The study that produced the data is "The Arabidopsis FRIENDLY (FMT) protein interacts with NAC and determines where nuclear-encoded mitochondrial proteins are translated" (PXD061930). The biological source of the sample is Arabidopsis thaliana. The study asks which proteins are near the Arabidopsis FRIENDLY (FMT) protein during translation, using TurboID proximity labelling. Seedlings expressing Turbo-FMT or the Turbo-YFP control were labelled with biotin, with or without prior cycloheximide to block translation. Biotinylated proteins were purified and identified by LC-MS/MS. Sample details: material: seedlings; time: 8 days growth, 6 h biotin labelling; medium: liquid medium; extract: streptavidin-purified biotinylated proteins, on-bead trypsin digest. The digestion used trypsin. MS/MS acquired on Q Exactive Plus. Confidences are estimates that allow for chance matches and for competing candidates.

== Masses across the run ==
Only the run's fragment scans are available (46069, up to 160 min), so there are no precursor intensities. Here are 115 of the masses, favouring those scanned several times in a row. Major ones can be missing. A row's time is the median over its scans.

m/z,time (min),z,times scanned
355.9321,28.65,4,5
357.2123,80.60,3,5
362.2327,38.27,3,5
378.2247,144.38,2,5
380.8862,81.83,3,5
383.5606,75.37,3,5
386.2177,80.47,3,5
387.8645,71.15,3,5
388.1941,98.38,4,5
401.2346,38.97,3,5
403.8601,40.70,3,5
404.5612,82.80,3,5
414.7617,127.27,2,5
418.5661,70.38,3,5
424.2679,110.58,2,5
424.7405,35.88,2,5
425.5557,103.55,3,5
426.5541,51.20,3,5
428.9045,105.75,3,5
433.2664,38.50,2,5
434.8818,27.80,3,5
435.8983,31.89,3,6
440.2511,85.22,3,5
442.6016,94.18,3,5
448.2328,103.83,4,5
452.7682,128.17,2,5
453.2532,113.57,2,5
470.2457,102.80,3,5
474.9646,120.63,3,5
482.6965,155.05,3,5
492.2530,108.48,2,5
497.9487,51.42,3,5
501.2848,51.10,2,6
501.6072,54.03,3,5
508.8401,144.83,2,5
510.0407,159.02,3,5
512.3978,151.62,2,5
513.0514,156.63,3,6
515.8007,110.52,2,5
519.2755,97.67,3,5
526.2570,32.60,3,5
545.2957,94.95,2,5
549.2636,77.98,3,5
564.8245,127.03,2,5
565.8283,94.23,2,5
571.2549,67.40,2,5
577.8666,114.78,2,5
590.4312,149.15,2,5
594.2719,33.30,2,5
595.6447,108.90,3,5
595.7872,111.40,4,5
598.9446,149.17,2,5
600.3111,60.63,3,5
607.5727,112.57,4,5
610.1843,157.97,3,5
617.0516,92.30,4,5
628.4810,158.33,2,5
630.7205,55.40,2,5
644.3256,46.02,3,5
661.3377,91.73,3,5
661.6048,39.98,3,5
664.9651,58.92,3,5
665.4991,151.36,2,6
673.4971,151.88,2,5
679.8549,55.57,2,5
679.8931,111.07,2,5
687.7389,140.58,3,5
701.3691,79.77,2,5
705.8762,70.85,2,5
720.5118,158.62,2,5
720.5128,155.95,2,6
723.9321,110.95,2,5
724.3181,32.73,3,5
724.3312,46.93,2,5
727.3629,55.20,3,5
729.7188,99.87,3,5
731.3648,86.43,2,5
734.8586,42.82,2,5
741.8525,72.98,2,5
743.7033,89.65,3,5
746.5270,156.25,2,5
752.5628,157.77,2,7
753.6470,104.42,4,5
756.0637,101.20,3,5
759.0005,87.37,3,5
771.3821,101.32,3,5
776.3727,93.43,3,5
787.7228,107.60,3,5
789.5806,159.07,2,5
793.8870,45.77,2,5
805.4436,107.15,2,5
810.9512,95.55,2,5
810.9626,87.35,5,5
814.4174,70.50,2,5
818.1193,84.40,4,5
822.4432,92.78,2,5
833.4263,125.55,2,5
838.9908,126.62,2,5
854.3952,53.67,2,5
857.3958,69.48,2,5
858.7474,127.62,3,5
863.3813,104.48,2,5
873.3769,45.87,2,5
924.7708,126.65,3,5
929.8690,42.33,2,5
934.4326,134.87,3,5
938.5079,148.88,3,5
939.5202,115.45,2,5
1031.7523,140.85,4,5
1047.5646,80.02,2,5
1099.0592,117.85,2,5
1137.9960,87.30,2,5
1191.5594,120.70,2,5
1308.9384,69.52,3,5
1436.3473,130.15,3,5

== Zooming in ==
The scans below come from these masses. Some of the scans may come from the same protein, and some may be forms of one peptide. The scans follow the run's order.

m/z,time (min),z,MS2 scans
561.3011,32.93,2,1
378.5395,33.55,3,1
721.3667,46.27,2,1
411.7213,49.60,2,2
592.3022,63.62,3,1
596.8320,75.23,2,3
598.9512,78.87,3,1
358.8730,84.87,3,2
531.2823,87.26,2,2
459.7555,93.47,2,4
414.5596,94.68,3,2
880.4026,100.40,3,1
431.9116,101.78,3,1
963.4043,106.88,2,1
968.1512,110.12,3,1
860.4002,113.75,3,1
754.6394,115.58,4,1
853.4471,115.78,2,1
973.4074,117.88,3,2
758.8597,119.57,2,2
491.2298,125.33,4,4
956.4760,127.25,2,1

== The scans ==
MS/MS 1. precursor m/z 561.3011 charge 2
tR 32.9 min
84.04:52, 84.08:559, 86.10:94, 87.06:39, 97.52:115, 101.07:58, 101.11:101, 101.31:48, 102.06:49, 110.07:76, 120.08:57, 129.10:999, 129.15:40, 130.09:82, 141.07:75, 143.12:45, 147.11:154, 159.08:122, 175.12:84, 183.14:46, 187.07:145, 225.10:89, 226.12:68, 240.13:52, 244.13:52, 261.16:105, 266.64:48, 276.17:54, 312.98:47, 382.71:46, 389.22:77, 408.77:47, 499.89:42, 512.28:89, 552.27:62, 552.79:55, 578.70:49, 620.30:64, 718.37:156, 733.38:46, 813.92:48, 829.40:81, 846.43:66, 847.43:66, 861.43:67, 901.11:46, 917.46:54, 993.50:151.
Shortlist:
1. KFQSEIQNK | 99%
Source protein: Myosin-4 protein (DUF641) (At2g45260, O22146)
Assignments: y(1) = 147.11; y(2) = 261.16; y(3) = 389.22; y(6) = 718.37; y(7) = 846.43; y(8) = 993.50; b(2) = 276.17; b(5) = 620.30; b(6) = 733.38; b(7) = 861.43; y(1)-18 = 129.10; y(1)-17 = 130.09; y(2)-17 = 244.13; y(7)-17 = 829.40; a(1) = 101.11; precursor-17^2 = 552.79; immonium E-18 = 84.04; immonium K-17 = 84.08; immonium L/I = 86.10; immonium N = 87.06; immonium Q = 101.07; immonium E = 102.06; immonium F = 120.08; y(7) 13C = 847.43

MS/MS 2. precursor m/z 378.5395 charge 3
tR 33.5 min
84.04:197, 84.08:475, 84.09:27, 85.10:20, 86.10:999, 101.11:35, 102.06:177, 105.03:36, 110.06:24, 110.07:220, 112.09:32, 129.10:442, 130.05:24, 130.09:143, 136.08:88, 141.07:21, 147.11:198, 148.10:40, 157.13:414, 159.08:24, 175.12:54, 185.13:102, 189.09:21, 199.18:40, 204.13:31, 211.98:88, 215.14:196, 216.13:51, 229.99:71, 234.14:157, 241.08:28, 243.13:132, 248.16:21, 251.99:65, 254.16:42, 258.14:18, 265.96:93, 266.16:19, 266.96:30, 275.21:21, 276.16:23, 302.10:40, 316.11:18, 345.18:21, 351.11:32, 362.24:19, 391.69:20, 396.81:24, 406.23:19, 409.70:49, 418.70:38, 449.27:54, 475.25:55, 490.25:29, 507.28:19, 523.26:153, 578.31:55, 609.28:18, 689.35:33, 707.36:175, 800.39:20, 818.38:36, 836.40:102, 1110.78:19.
Shortlist:
1. ALLEEESSKK | 99%
Source protein: Zinc finger CCCH domain-containing protein 21 (At2g20280, Q9SK74)
Assignments: y(1) = 147.11; y(2) = 275.21; y(3) = 362.24; y(4) = 449.27; y(5) = 578.31; y(6) = 707.36; y(7) = 836.40; y(7)^2 = 418.70; y(8)^2 = 475.25; b(2) = 185.13; y(1)-18 = 129.10; y(1)-17 = 130.09; y(4)-18^2 = 216.13; y(6)-18 = 689.35; y(6)-18^2 = 345.18; y(7)-18 = 818.38; y(7)-18^2 = 409.70; a(2) = 157.13; int. LE-28 = 215.14; int. LE = 243.13; immonium E-18 = 84.04; immonium K-17 = 84.08; immonium L/I = 86.10; immonium K = 101.11; immonium E = 102.06

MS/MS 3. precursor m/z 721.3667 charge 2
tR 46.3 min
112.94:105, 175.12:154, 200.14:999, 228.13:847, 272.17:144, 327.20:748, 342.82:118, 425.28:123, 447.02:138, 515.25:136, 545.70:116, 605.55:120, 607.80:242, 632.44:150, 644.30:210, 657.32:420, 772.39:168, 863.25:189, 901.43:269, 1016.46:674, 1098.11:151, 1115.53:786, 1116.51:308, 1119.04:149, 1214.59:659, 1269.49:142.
Shortlist:
1. NIVVDEKEENPR | 99%
Source protein: Myosin-4 protein (DUF641) (At2g45260, O22146)
Assignments: y(1) = 175.12; y(2) = 272.17; y(4) = 515.25; y(5) = 644.30; y(6) = 772.39; y(7) = 901.43; y(8) = 1016.46; y(9) = 1115.53; y(10) = 1214.59; y(10)^2 = 607.80; b(2) = 228.13; b(3) = 327.20; a(2) = 200.14

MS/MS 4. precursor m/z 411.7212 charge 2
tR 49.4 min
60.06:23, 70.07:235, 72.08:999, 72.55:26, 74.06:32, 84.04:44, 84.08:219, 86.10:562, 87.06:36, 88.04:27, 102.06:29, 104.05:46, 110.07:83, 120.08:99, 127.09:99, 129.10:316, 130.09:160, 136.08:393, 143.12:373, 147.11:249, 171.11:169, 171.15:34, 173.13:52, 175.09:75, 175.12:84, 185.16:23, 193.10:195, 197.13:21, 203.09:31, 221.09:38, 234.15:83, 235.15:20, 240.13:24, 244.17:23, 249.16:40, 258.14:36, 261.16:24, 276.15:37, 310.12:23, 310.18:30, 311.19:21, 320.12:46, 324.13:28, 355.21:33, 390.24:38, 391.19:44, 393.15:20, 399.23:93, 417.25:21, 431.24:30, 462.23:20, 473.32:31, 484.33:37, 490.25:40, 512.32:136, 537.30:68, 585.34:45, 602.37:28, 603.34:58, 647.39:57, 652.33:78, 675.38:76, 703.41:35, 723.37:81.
Shortlist:
1. VADFGVSK | 99%
Source protein: Serine/threonine-protein kinase 12 (BHP, Q93Z30)
Assignments: y(1) = 147.11; y(2) = 234.15; y(4) = 390.24; y(5) = 537.30; y(6) = 652.33; y(7) = 723.37; b(2) = 171.11; y(1)-18 = 129.10; y(1)-17 = 130.09; a(2) = 143.12; a(3) = 258.14; int. DFG = 320.12; immonium V = 72.08; immonium K-17 = 84.08; immonium D = 88.04; immonium F = 120.08

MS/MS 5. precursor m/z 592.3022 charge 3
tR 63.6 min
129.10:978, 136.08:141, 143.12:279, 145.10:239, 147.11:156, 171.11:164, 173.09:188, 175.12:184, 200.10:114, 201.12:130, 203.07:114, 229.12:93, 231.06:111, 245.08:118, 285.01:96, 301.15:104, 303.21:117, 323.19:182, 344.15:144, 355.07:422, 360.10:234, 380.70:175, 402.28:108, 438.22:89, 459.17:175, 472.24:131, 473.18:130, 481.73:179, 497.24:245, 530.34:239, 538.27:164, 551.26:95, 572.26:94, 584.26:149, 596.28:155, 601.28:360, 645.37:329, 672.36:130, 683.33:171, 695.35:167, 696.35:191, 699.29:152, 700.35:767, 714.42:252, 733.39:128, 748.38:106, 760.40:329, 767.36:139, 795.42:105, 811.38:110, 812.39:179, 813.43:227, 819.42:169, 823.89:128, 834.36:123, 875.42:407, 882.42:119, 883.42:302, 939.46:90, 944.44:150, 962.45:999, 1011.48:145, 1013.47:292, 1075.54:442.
Shortlist:
1. KLDDEVLSDDDQVRK | 90%
Source protein: Serine/threonine-protein kinase 12 (BHP, Q93Z30)
Assignments: y(1) = 147.11; y(2) = 303.21; y(3) = 402.28; y(4) = 530.34; y(5) = 645.37; y(5)^2 = 323.19; y(6) = 760.40; y(6)^2 = 380.70; y(7) = 875.42; y(7)^2 = 438.22; y(8) = 962.45; y(8)^2 = 481.73; y(9) = 1075.54; y(9)^2 = 538.27; y(13)^2 = 767.36; y(14)^2 = 823.89; b(4) = 472.24; b(5) = 601.28; b(6) = 700.35; b(7) = 813.43; y(1)-18 = 129.10; y(8)-18 = 944.44; b(5)-17 = 584.26; b(6)-17 = 683.33; b(7)-18 = 795.42; a(6) = 672.36; int. LS = 201.12; int. SD = 203.07; int. LD = 229.12; int. DD = 231.06; int. DE = 245.08; int. LDD = 344.15; int. DDE = 360.10; int. DDEV = 459.17

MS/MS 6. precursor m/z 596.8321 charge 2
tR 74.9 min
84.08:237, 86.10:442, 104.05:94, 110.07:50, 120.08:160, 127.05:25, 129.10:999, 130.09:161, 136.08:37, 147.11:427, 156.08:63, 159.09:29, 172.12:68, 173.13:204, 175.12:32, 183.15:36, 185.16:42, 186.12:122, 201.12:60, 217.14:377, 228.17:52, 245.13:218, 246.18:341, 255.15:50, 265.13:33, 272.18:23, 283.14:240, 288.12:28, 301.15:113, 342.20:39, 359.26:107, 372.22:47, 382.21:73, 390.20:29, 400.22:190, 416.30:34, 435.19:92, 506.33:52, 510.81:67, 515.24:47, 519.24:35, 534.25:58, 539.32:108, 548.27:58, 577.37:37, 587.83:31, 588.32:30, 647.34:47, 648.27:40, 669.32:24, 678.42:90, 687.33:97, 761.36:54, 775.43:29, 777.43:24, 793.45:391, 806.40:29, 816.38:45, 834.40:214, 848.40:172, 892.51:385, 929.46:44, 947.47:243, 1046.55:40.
Shortlist:
1. FLNSTGVDIVK | 85%
2. other | 15%
Source protein: UDP-glycosyltransferase 72E2 (UGT72E2, Q9LVR1)
Assignments: y(1) = 147.11; y(2) = 246.18; y(3) = 359.26; b(8) = 834.40; b(9) = 947.47; b(10) = 1046.55; y(1)-18 = 129.10; y(1)-17 = 130.09; y(2)-18 = 228.17; b(8)-18 = 816.38; precursor-18^2 = 587.83; precursor-17^2 = 588.32; immonium K-17 = 84.08; immonium L/I = 86.10; immonium F = 120.08

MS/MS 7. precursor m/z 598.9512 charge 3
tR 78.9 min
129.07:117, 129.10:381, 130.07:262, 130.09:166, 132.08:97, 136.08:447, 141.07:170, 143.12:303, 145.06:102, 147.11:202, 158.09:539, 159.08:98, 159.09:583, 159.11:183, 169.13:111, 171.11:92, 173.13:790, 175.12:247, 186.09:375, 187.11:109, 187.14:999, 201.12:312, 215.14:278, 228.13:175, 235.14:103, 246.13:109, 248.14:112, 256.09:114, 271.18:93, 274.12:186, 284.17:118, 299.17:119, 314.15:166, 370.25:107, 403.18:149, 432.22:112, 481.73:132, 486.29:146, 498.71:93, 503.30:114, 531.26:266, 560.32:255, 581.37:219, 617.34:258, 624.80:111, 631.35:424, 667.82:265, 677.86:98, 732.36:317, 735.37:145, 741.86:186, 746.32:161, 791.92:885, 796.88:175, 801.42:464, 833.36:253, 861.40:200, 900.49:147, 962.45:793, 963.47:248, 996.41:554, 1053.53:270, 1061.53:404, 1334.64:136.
Shortlist:
1. NAQFSWVTEDGKQER | 99%
Source protein: Dem-like protein (At4g33400, Q9SZB7)
Assignments: y(1) = 175.12; y(3) = 432.22; y(4) = 560.32; y(5) = 617.34; y(6) = 732.36; y(7) = 861.40; y(8) = 962.45; y(8)^2 = 481.73; y(9) = 1061.53; y(9)^2 = 531.26; y(11) = 1334.64; y(11)^2 = 667.82; b(2) = 186.09; b(3) = 314.15; y(13)-17^2 = 796.88; a(2) = 158.09; immonium W = 159.09

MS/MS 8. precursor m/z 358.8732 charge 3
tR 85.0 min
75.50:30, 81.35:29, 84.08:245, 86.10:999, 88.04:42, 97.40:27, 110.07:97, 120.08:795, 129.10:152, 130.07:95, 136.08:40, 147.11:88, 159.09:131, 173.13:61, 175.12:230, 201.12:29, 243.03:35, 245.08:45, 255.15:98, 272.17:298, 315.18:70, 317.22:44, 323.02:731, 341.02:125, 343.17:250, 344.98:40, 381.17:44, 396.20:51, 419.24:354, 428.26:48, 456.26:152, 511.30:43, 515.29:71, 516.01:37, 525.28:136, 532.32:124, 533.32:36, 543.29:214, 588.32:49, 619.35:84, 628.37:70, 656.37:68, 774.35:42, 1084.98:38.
Shortlist:
1. RGELSIFPR | 99%
Source protein: Lysine--tRNA ligase, cytoplasmic (At3g11710, Q9ZPI1)
Assignments: y(1) = 175.12; y(2) = 272.17; y(3) = 419.24; y(4) = 532.32; y(5) = 619.35; b(3) = 343.17; b(4) = 456.26; b(5) = 543.29; b(6) = 656.37; y(2)-17 = 255.15; y(4)-17 = 515.29; b(5)-18 = 525.28; a(3) = 315.18; a(4) = 428.26; int. LS-28 = 173.13; int. LS = 201.12; immonium L/I = 86.10; immonium F = 120.08

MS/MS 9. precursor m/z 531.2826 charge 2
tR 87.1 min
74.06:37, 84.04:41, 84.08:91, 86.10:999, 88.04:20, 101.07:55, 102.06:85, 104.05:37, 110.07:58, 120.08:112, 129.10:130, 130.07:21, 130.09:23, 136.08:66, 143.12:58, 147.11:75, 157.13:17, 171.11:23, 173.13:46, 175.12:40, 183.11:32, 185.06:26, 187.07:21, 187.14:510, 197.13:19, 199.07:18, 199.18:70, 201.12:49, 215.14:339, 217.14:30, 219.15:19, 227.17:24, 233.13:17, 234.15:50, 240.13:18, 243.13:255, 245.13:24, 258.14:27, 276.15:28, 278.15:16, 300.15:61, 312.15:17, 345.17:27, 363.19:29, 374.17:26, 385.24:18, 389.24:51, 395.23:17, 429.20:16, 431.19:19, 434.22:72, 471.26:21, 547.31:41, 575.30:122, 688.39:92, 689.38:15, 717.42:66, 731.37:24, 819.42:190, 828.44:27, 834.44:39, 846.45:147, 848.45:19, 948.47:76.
Shortlist:
1. IEMIGELEK | 99%
Source protein: Lysine--tRNA ligase, cytoplasmic (At3g11710, Q9ZPI1)
Assignments: y(1) = 147.11; y(2) = 276.15; y(3) = 389.24; y(5) = 575.30; y(6) = 688.39; y(7) = 819.42; y(8) = 948.47; b(2) = 243.13; b(3) = 374.17; y(1)-18 = 129.10; y(1)-17 = 130.09; y(2)-18 = 258.14; a(2) = 215.14; int. IG-28 = 143.12; int. IG = 171.11; int. GE = 187.07; int. MI-28 = 217.14; int. MI = 245.13; int. IGE = 300.15; int. GELE = 429.20; int. EMIG = 431.19; immonium E-18 = 84.04; immonium K-17 = 84.08; immonium L/I = 86.10; immonium E = 102.06; immonium M = 104.05
Probable second peptide in the scan: TLEGLIAESK, charge 2, m/z 530.80; its peaks: y(2) = 234.15; y(3) = 363.19; y(4) = 434.22; y(5) = 547.31; y(7) = 717.42; y(8) = 846.45

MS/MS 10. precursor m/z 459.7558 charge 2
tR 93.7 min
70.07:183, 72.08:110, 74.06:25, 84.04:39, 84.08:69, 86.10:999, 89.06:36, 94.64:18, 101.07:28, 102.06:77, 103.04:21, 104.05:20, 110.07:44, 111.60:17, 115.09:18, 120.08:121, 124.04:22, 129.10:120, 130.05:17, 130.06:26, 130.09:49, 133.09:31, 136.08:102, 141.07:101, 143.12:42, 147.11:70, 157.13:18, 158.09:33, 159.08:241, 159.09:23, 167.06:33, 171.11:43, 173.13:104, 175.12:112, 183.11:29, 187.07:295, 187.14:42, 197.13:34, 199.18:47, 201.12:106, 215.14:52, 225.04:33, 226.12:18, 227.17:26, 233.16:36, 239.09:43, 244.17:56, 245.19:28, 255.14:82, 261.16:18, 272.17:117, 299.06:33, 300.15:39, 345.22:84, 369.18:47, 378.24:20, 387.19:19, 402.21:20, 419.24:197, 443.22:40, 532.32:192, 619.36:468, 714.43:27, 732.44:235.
Relative to scan 8, this peptide measures about 156.10 Da lighter. The peaks in common include scan 8's y(1), y(2), y(3), y(4) and y(5). Moved by the same mass: that scan's b(3) to 187.07 (b(2) here), b(4) to 300.15 (b(3) here), b(5) to 387.19 (b(4) here).
Shortlist:
1. GELSIFPR | 99%
Source protein: Lysine--tRNA ligase, cytoplasmic (At3g11710, Q9ZPI1)
Assignments: y(1) = 175.12; y(2) = 272.17; y(3) = 419.24; y(4) = 532.32; y(5) = 619.36; y(6) = 732.44; b(2) = 187.07; b(3) = 300.15; b(4) = 387.19; y(1)-17 = 158.09; y(2)-17 = 255.14; y(6)-18 = 714.43; b(4)-18 = 369.18; a(2) = 159.08; int. LS-28 = 173.13; int. LS-18 = 183.11; int. LS = 201.12; int. IF-28 = 233.16; int. IF = 261.16; immonium P = 70.07; immonium E-18 = 84.04; immonium L/I = 86.10; immonium E = 102.06; immonium F = 120.08

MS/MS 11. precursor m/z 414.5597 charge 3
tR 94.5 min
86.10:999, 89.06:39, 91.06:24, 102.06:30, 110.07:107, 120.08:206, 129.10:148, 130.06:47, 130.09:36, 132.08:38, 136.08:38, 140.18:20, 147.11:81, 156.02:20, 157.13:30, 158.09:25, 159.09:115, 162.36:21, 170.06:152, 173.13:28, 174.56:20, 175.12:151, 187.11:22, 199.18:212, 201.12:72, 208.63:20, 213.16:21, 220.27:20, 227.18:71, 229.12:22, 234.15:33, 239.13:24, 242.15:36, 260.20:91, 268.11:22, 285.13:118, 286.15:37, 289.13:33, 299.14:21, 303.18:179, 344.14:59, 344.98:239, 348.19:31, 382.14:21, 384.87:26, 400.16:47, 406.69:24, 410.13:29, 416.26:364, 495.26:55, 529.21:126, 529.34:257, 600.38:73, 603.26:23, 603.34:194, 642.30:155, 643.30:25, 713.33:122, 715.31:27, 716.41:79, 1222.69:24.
Shortlist:
1. FHDELALLQR | 99%
Source protein: Serine/threonine-protein kinase 12 (BHP, Q93Z30)
Assignments: y(1) = 175.12; y(2) = 303.18; y(3) = 416.26; y(3)^2 = 208.63; y(4) = 529.34; y(5) = 600.38; b(2) = 285.13; b(3) = 400.16; b(4) = 529.21; b(6) = 713.33; y(1)-17 = 158.09; y(2)-17 = 286.15; int. LL-28 = 199.18; int. LL = 227.18; int. LQ = 242.15; immonium L/I = 86.10; immonium E = 102.06; immonium H = 110.07; immonium F = 120.08

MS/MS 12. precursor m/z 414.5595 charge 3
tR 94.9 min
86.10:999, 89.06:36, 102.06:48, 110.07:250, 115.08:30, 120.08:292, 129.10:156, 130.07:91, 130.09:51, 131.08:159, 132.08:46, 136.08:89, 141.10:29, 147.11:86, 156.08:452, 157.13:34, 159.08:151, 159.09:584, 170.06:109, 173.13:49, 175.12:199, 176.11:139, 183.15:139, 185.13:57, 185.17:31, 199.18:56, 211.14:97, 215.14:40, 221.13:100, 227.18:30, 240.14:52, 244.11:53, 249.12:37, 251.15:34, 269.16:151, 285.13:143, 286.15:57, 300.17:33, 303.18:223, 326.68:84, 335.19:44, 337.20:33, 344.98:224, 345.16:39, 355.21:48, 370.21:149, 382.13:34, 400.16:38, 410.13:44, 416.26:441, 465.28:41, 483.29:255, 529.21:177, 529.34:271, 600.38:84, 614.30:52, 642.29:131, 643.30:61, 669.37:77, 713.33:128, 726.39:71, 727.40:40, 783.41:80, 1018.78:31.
The same precursor as scan 11 and at about the same time. Shared peaks include scan 11's b(3), b(4), b(6), y(1), y(2), y(3), y(4) and y(5).
Shortlist:
1. FHDELALLQR | 99%
Source protein: Serine/threonine-protein kinase 12 (BHP, Q93Z30)
Assignments: y(1) = 175.12; y(2) = 303.18; y(3) = 416.26; y(4) = 529.34; y(5) = 600.38; b(2) = 285.13; b(3) = 400.16; b(4) = 529.21; b(5) = 642.29; b(6) = 713.33; y(2)-17 = 286.15; a(5) = 614.30; int. LA-28 = 157.13; int. LA = 185.13; int. LL-28 = 199.18; int. LL = 227.18; int. HDE = 382.13; immonium L/I = 86.10; immonium E = 102.06; immonium H = 110.07; immonium F = 120.08

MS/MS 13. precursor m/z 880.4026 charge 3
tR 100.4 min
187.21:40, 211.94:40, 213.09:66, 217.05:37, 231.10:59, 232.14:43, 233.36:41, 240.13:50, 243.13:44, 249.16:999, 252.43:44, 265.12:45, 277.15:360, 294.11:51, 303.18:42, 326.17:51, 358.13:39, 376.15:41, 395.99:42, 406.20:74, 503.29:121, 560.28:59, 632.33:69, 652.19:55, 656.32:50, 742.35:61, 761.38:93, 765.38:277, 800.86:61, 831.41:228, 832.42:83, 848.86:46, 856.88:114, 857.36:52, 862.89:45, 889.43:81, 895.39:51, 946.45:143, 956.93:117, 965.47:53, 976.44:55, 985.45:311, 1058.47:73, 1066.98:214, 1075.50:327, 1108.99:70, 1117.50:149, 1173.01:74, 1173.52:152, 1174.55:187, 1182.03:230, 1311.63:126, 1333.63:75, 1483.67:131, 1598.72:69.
Shortlist:
1. YIETYGSLNN(deam)GDHVENAEESLAGR | 95%
Source protein: Lysine--tRNA ligase, cytoplasmic (At3g11710, Q9ZPI1)
Assignments: y(2) = 232.14; y(3) = 303.18; y(5) = 503.29; y(6) = 632.33; y(7) = 761.38; y(8) = 832.42; y(9) = 946.45; y(10) = 1075.50; y(11) = 1174.55; y(12) = 1311.63; y(12)^2 = 656.32; y(14) = 1483.67; y(14)^2 = 742.35; y(15) = 1598.72; y(16)^2 = 856.88; y(18)^2 = 956.93; y(19)^2 = 985.45; y(20)^2 = 1066.98; y(21)^2 = 1117.50; y(22)^2 = 1182.03; b(2) = 277.15; b(3) = 406.20; y(10)-17 = 1058.47; y(19)-18^2 = 976.44; y(21)-17^2 = 1108.99; y(22)-18^2 = 1173.01; y(22)-17^2 = 1173.52; b(16)-18^2 = 895.39; a(2) = 249.16; int. ET-18 = 213.09; int. ET = 231.10; int. IE = 243.13; int. TY = 265.12

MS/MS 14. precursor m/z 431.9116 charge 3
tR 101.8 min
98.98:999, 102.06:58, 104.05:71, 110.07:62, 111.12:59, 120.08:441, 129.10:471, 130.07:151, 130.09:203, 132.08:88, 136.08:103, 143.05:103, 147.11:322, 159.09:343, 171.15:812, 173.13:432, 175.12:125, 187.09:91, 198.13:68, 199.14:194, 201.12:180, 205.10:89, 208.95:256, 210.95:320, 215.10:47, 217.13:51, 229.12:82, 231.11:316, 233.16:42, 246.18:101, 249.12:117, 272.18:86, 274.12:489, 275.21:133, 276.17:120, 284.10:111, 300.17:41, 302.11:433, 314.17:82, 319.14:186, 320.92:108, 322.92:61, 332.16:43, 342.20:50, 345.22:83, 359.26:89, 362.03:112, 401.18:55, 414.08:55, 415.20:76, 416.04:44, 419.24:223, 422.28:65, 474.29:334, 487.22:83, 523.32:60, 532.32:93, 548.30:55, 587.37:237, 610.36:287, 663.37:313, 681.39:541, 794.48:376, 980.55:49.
Shortlist:
1. VVDWLASTFKK | 99%
Source protein: Heat shock 70 kDa protein 7, chloroplastic (HSP70-7, Q9LTX9)
Assignments: y(1) = 147.11; y(2) = 275.21; y(3) = 422.28; y(4) = 523.32; y(5) = 610.36; y(6) = 681.39; y(7) = 794.48; y(8) = 980.55; y(9)^2 = 548.30; b(2) = 199.14; b(3) = 314.17; y(1)-18 = 129.10; y(1)-17 = 130.09; a(2) = 171.15; int. VDW = 401.18; int. DWL = 415.20; immonium F = 120.08; immonium W = 159.09

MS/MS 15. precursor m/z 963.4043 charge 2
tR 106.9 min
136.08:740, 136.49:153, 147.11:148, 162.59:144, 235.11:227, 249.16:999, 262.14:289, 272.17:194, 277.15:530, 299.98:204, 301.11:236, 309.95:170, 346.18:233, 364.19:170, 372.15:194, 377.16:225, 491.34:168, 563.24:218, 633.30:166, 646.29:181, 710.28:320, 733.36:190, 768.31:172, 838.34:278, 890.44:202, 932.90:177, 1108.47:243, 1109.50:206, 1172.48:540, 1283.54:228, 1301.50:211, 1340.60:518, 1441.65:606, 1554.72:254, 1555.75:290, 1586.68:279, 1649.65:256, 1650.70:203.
Shortlist:
1. IYSFNEGNYQM(ox)WDDK | 99%
Source protein: Fructose-1,6-bisphosphatase 1, chloroplastic (CFBP1, P25851)
Assignments: y(1) = 147.11; y(2) = 262.14; y(3) = 377.16; y(4) = 563.24; y(5) = 710.28; y(6) = 838.34; y(9) = 1172.48; y(10) = 1301.50; y(13) = 1649.65; b(2) = 277.15; b(3) = 364.19; y(5)-64 = 646.29; y(9)-64 = 1108.47; b(3)-18 = 346.18; a(2) = 249.16; int. SF = 235.11; int. NEG = 301.11; immonium Y = 136.08

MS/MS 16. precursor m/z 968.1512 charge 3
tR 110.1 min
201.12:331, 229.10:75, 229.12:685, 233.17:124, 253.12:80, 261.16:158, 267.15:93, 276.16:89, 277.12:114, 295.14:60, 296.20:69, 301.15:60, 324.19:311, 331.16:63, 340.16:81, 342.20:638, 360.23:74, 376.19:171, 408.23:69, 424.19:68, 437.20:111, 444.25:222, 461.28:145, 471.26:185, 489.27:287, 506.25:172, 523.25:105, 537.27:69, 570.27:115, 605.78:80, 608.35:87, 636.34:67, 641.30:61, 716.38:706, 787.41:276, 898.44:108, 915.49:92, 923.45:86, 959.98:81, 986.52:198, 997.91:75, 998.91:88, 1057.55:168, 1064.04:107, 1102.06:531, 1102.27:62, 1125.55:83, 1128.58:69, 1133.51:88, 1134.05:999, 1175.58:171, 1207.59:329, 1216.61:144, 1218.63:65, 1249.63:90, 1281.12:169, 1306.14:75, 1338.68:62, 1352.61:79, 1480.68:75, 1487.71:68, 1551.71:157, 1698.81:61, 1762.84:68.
Shortlist:
1. EVLFFPAM(ox)RPPQEESAAAQAPLTEEK | 99%
Source protein: Lysine--tRNA ligase, cytoplasmic (At3g11710, Q9ZPI1)
Assignments: y(2) = 276.16; y(4) = 506.25; y(6) = 716.38; y(7) = 787.41; y(8) = 915.49; y(9) = 986.52; y(10) = 1057.55; y(11) = 1128.58; y(16) = 1698.81; y(17)^2 = 898.44; y(21)^2 = 1134.05; y(22)^2 = 1207.59; y(23)^2 = 1281.12; b(2) = 229.12; b(3) = 342.20; b(4) = 489.27; b(5) = 636.34; b(16)^2 = 923.45; b(23)^2 = 1249.63; y(21)-64^2 = 1102.06; y(21)-17^2 = 1125.55; y(22)-64^2 = 1175.58; b(3)-18 = 324.19; b(4)-18 = 471.26; a(2) = 201.12; a(4) = 461.28; a(5) = 608.35; int. LF-28 = 233.17; int. LF = 261.16; int. FF-28 = 267.15; int. FF = 295.14; int. SAAA = 301.15; int. VLF = 360.23; int. LFF = 408.23

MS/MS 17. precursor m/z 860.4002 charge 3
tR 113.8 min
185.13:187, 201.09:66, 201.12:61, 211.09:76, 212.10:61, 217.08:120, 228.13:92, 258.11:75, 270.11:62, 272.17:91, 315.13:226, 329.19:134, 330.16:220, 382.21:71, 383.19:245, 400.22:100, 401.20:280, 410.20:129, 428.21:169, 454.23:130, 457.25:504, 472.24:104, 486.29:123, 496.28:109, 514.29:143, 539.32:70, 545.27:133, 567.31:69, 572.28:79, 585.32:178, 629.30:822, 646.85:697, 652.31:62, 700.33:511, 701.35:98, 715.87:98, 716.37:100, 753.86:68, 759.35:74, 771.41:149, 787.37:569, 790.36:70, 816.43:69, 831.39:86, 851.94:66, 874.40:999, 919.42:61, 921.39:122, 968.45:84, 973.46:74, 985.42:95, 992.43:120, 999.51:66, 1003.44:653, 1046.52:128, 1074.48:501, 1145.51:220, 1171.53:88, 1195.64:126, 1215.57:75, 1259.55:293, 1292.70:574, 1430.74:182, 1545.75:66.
Shortlist:
1. ALSELAMDSSTTLNAAESSAGDGAGPR | 99%
Source protein: Lysine--tRNA ligase, cytoplasmic (At3g11710, Q9ZPI1)
Assignments: y(2) = 272.17; y(3) = 329.19; y(5) = 457.25; y(6) = 572.28; y(7) = 629.30; y(8) = 700.33; y(9) = 787.37; y(10) = 874.40; y(11) = 1003.44; y(12) = 1074.48; y(13) = 1145.51; y(14) = 1259.55; b(2) = 185.13; b(4) = 401.20; b(5) = 514.29; b(6) = 585.32; b(7) = 716.37; b(8) = 831.39; y(11)-18 = 985.42; b(4)-18 = 383.19; b(5)-18 = 496.28; b(6)-18 = 567.31; a(5) = 486.29; int. AE = 201.09; int. LS = 201.12; int. SE = 217.08; int. LN = 228.13; int. LSE = 330.16; int. TLNA = 400.22
Probable second peptide in the scan: QEGLPPVEVPAAAQWK, charge 2, m/z 860.46; its peaks: b(2) = 258.11; b(3) = 315.13; b(4) = 428.21; y(7) = 771.41; y(11) = 1195.64; y(12) = 1292.70

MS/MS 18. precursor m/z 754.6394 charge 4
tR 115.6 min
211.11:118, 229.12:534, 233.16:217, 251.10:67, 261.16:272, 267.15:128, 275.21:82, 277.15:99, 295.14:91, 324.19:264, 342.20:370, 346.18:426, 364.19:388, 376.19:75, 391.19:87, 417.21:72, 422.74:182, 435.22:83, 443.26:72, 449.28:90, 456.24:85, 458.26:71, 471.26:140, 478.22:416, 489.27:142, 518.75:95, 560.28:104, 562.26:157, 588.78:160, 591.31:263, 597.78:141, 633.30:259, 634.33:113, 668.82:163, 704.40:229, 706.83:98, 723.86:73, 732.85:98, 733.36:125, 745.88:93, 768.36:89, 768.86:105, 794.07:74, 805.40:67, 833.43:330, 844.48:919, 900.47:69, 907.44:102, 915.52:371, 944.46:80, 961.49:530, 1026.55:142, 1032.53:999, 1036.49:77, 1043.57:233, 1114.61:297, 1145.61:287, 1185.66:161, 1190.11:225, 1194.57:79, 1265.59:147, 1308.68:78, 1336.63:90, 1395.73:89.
Shortlist:
1. EVLFFPAMRPPQEESAAAQAPLTEEKK isolated at M+1 | 90%
Source protein: Lysine--tRNA ligase, cytoplasmic (At3g11710, Q9ZPI1)
Assignments: y(2) = 275.21; y(4)^2 = 267.15; y(7) = 844.48; y(7)^2 = 422.74; y(8) = 915.52; y(8)^2 = 458.26; y(9) = 1043.57; y(10) = 1114.61; y(11) = 1185.66; y(22)^2 = 1190.11; b(2) = 229.12; b(3) = 342.20; b(4) = 489.27; y(9)-17 = 1026.55; b(2)-18 = 211.11; b(3)-18 = 324.19; b(4)-18 = 471.26; b(11)-18^2 = 634.33; b(12)-18 = 1395.73; int. PAMR = 456.24

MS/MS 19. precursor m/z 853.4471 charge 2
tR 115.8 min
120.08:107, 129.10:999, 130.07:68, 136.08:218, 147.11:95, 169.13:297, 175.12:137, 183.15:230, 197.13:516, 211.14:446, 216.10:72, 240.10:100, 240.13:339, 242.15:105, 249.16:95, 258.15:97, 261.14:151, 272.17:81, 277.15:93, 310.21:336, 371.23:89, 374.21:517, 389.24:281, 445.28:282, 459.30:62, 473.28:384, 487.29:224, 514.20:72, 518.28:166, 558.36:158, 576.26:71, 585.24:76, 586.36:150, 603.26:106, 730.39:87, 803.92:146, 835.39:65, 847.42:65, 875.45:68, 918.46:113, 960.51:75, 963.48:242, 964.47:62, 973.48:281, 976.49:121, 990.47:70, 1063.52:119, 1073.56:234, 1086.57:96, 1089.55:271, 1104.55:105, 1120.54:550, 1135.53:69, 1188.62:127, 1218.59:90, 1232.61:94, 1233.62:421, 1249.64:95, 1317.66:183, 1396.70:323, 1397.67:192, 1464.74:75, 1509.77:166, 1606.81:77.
Shortlist:
1. VPLYIGSTEEVEKLE | 99%
Source protein: Fructose-1,6-bisphosphatase 1, chloroplastic (CFBP1, P25851)
Assignments: y(2) = 261.14; y(3) = 389.24; y(4) = 518.28; y(7) = 875.45; y(8) = 976.49; y(9) = 1063.52; y(10) = 1120.54; y(11) = 1233.62; y(12) = 1396.70; y(13) = 1509.77; y(14) = 1606.81; y(14)^2 = 803.92; b(2) = 197.13; b(3) = 310.21; b(4) = 473.28; b(5) = 586.36; b(9) = 960.51; b(10) = 1089.55; b(11) = 1188.62; b(12) = 1317.66; y(3)-18 = 371.23; a(2) = 169.13; a(4) = 445.28; a(5) = 558.36; int. PL-28 = 183.15; int. PL = 211.14; int. EK-18 = 240.13; int. LY-28 = 249.16; int. EK = 258.15; int. LY = 277.15; int. PLY = 374.21; int. PLYI = 487.29; immonium Y = 136.08

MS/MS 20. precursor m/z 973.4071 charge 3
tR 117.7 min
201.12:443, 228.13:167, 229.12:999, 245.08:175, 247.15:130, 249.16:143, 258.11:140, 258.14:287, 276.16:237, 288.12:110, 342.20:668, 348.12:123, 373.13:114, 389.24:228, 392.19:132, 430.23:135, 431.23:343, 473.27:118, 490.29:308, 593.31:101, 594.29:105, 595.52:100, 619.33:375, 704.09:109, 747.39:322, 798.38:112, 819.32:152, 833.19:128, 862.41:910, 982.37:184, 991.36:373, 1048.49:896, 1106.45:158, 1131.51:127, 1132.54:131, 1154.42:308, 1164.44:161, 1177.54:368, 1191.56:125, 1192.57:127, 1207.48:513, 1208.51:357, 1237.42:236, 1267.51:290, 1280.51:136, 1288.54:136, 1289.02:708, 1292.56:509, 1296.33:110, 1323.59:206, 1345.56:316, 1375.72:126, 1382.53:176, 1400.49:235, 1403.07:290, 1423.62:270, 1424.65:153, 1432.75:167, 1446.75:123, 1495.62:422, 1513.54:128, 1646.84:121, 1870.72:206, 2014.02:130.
Shortlist:
1. IDIYSDTRDEDGDMDEWDQETLEK | 99%
Source protein: Zinc finger CCCH domain-containing protein 21 (At2g20280, Q9SK74)
Assignments: y(2) = 276.16; y(3) = 389.24; y(4) = 490.29; y(5) = 619.33; y(6) = 747.39; y(7) = 862.41; y(8) = 1048.49; y(9) = 1177.54; y(10) = 1292.56; y(11) = 1423.62; y(18)^2 = 1106.45; y(20)^2 = 1207.48; y(21)^2 = 1289.02; y(22)^2 = 1345.56; y(23)^2 = 1403.07; b(2) = 229.12; b(3) = 342.20; b(13) = 1495.62; b(16) = 1870.72; y(2)-18 = 258.14; y(21)-17^2 = 1280.51; a(2) = 201.12; int. DE = 245.08; int. QE = 258.11

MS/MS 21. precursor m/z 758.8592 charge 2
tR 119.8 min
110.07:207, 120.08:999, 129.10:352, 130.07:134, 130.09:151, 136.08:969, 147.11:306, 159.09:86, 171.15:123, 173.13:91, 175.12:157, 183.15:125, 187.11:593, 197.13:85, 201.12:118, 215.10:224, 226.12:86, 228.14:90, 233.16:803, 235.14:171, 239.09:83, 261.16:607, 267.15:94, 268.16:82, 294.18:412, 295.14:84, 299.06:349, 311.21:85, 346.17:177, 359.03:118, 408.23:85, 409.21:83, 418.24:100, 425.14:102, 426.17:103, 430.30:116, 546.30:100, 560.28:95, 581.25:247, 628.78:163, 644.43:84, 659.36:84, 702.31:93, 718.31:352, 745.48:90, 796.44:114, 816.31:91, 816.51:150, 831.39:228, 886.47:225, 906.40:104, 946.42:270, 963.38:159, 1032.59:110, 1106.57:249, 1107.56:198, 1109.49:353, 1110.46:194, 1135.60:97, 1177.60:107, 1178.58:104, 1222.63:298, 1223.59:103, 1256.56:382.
Shortlist:
1. LFFYDLHGDDFK | 99%
Source protein: Lysine--tRNA ligase, cytoplasmic (At3g11710, Q9ZPI1)
Assignments: y(1) = 147.11; y(2) = 294.18; y(3) = 409.21; y(5) = 581.25; y(6) = 718.31; y(7) = 831.39; y(8) = 946.42; y(9) = 1109.49; y(10) = 1256.56; y(10)^2 = 628.78; y(11)^2 = 702.31; b(2) = 261.16; b(3) = 408.23; y(1)-18 = 129.10; y(1)-17 = 130.09; a(2) = 233.16; int. FF-28 = 267.15; int. FF = 295.14; int. HGDD = 425.14; int. FYD = 426.17; immonium H = 110.07; immonium F = 120.08; immonium Y = 136.08

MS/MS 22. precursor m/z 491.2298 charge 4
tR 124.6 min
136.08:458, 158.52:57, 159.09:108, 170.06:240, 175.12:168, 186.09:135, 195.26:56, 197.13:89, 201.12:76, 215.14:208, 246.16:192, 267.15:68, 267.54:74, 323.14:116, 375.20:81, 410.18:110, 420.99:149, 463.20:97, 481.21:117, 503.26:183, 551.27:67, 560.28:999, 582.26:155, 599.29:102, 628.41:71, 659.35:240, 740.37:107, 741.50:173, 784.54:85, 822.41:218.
Shortlist: unassigned

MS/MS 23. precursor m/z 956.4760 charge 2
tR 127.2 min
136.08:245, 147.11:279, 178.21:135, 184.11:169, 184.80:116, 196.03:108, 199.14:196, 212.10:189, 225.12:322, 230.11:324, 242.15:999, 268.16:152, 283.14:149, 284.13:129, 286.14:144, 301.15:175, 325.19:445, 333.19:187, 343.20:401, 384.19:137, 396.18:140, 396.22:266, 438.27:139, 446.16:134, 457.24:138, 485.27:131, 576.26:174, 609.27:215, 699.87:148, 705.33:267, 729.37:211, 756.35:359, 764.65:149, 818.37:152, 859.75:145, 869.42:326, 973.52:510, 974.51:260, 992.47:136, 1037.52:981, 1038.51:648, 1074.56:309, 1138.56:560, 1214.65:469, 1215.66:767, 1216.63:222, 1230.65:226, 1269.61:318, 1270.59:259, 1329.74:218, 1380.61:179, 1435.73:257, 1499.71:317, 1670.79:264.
Shortlist:
1. LQTATQMTPALFM(ox)EWK | 90%
Source protein: Zinc finger CCCH domain-containing protein 21 (At2g20280, Q9SK74)
Assignments: y(1) = 147.11; y(2) = 333.19; y(4) = 609.27; y(5) = 756.35; y(6) = 869.42; y(8) = 1037.52; y(9) = 1138.56; y(10) = 1269.61; y(14) = 1670.79; b(2) = 242.15; b(3) = 343.20; y(8)-64 = 973.52; y(9)-64 = 1074.56; b(2)-17 = 225.12; b(3)-18 = 325.19; b(4)-18 = 396.22; int. QT-18 = 212.10; int. QT = 230.11; int. QTA-18 = 283.14; int. QTA = 301.15; int. PALFM(ox)E = 705.33

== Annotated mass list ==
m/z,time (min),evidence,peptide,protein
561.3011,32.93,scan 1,KFQSEIQNK,Myosin-4 protein (DUF641) (O22146)
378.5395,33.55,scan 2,ALLEEESSKK,At2g20280
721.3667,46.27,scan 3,NIVVDEKEENPR,Myosin-4 protein (DUF641) (O22146)
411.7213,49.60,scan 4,VADFGVSK,BHP
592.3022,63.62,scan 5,KLDDEVLSDDDQVRK,BHP
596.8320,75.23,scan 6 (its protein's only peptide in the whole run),FLNSTGVDIVK,UGT72E2 (rests on one peptide)
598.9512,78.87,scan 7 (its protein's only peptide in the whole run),NAQFSWVTEDGKQER,Dem-like protein (Q9SZB7) (rests on one peptide)
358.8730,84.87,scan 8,RGELSIFPR,At3g11710
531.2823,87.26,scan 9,IEMIGELEK,At3g11710
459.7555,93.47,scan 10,GELSIFPR,At3g11710
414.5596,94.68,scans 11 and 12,FHDELALLQR,BHP
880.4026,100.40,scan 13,YIETYGSLNN(deam)GDHVENAEESLAGR,At3g11710
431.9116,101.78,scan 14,VVDWLASTFKK,HSP70-7
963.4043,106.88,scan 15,IYSFNEGNYQM(ox)WDDK,CFBP1
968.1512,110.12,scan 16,EVLFFPAM(ox)RPPQEESAAAQAPLTEEK,At3g11710
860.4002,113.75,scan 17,ALSELAMDSSTTLNAAESSAGDGAGPR,At3g11710
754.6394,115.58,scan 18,EVLFFPAMRPPQEESAAAQAPLTEEKK isolated at M+1,At3g11710
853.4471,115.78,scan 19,VPLYIGSTEEVEKLE,CFBP1
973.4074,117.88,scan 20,IDIYSDTRDEDGDMDEWDQETLEK,At2g20280
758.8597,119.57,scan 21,LFFYDLHGDDFK,At3g11710
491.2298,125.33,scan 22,unknown,-
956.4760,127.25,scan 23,LQTATQMTPALFM(ox)EWK,At2g20280

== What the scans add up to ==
- Scans 1 and 3: 2 peptides of Myosin-4 protein (DUF641) (At2g45260, O22146). These scans cover residues 127-135 and 385-396 of its 425 residues.
- Scans 2, 20 and 23: 3 peptides of Zinc finger CCCH domain-containing protein 21 (At2g20280, Q9SK74). These scans cover residues 123-146, 208-217 and 231-246 of its 371 residues.
- Scans 4, 5, 11 and 12: 3 peptides of Serine/threonine-protein kinase 12 (BHP, Q93Z30). These scans cover residues 185-209 and 297-304 of its 459 residues.
- Scans 8, 9, 10, 13, 16, 17, 18 and 21: 8 peptides of Lysine--tRNA ligase, cytoplasmic (At3g11710, Q9ZPI1). These scans cover residues 11-37, 122-145, 156-167, 208-216, 430-438 and 600-626 of its 626 residues.
- Scans 15 and 19: 2 peptides of Fructose-1,6-bisphosphatase 1, chloroplastic (CFBP1, P25851). These scans cover residues 293-307 and 399-413 of its 417 residues.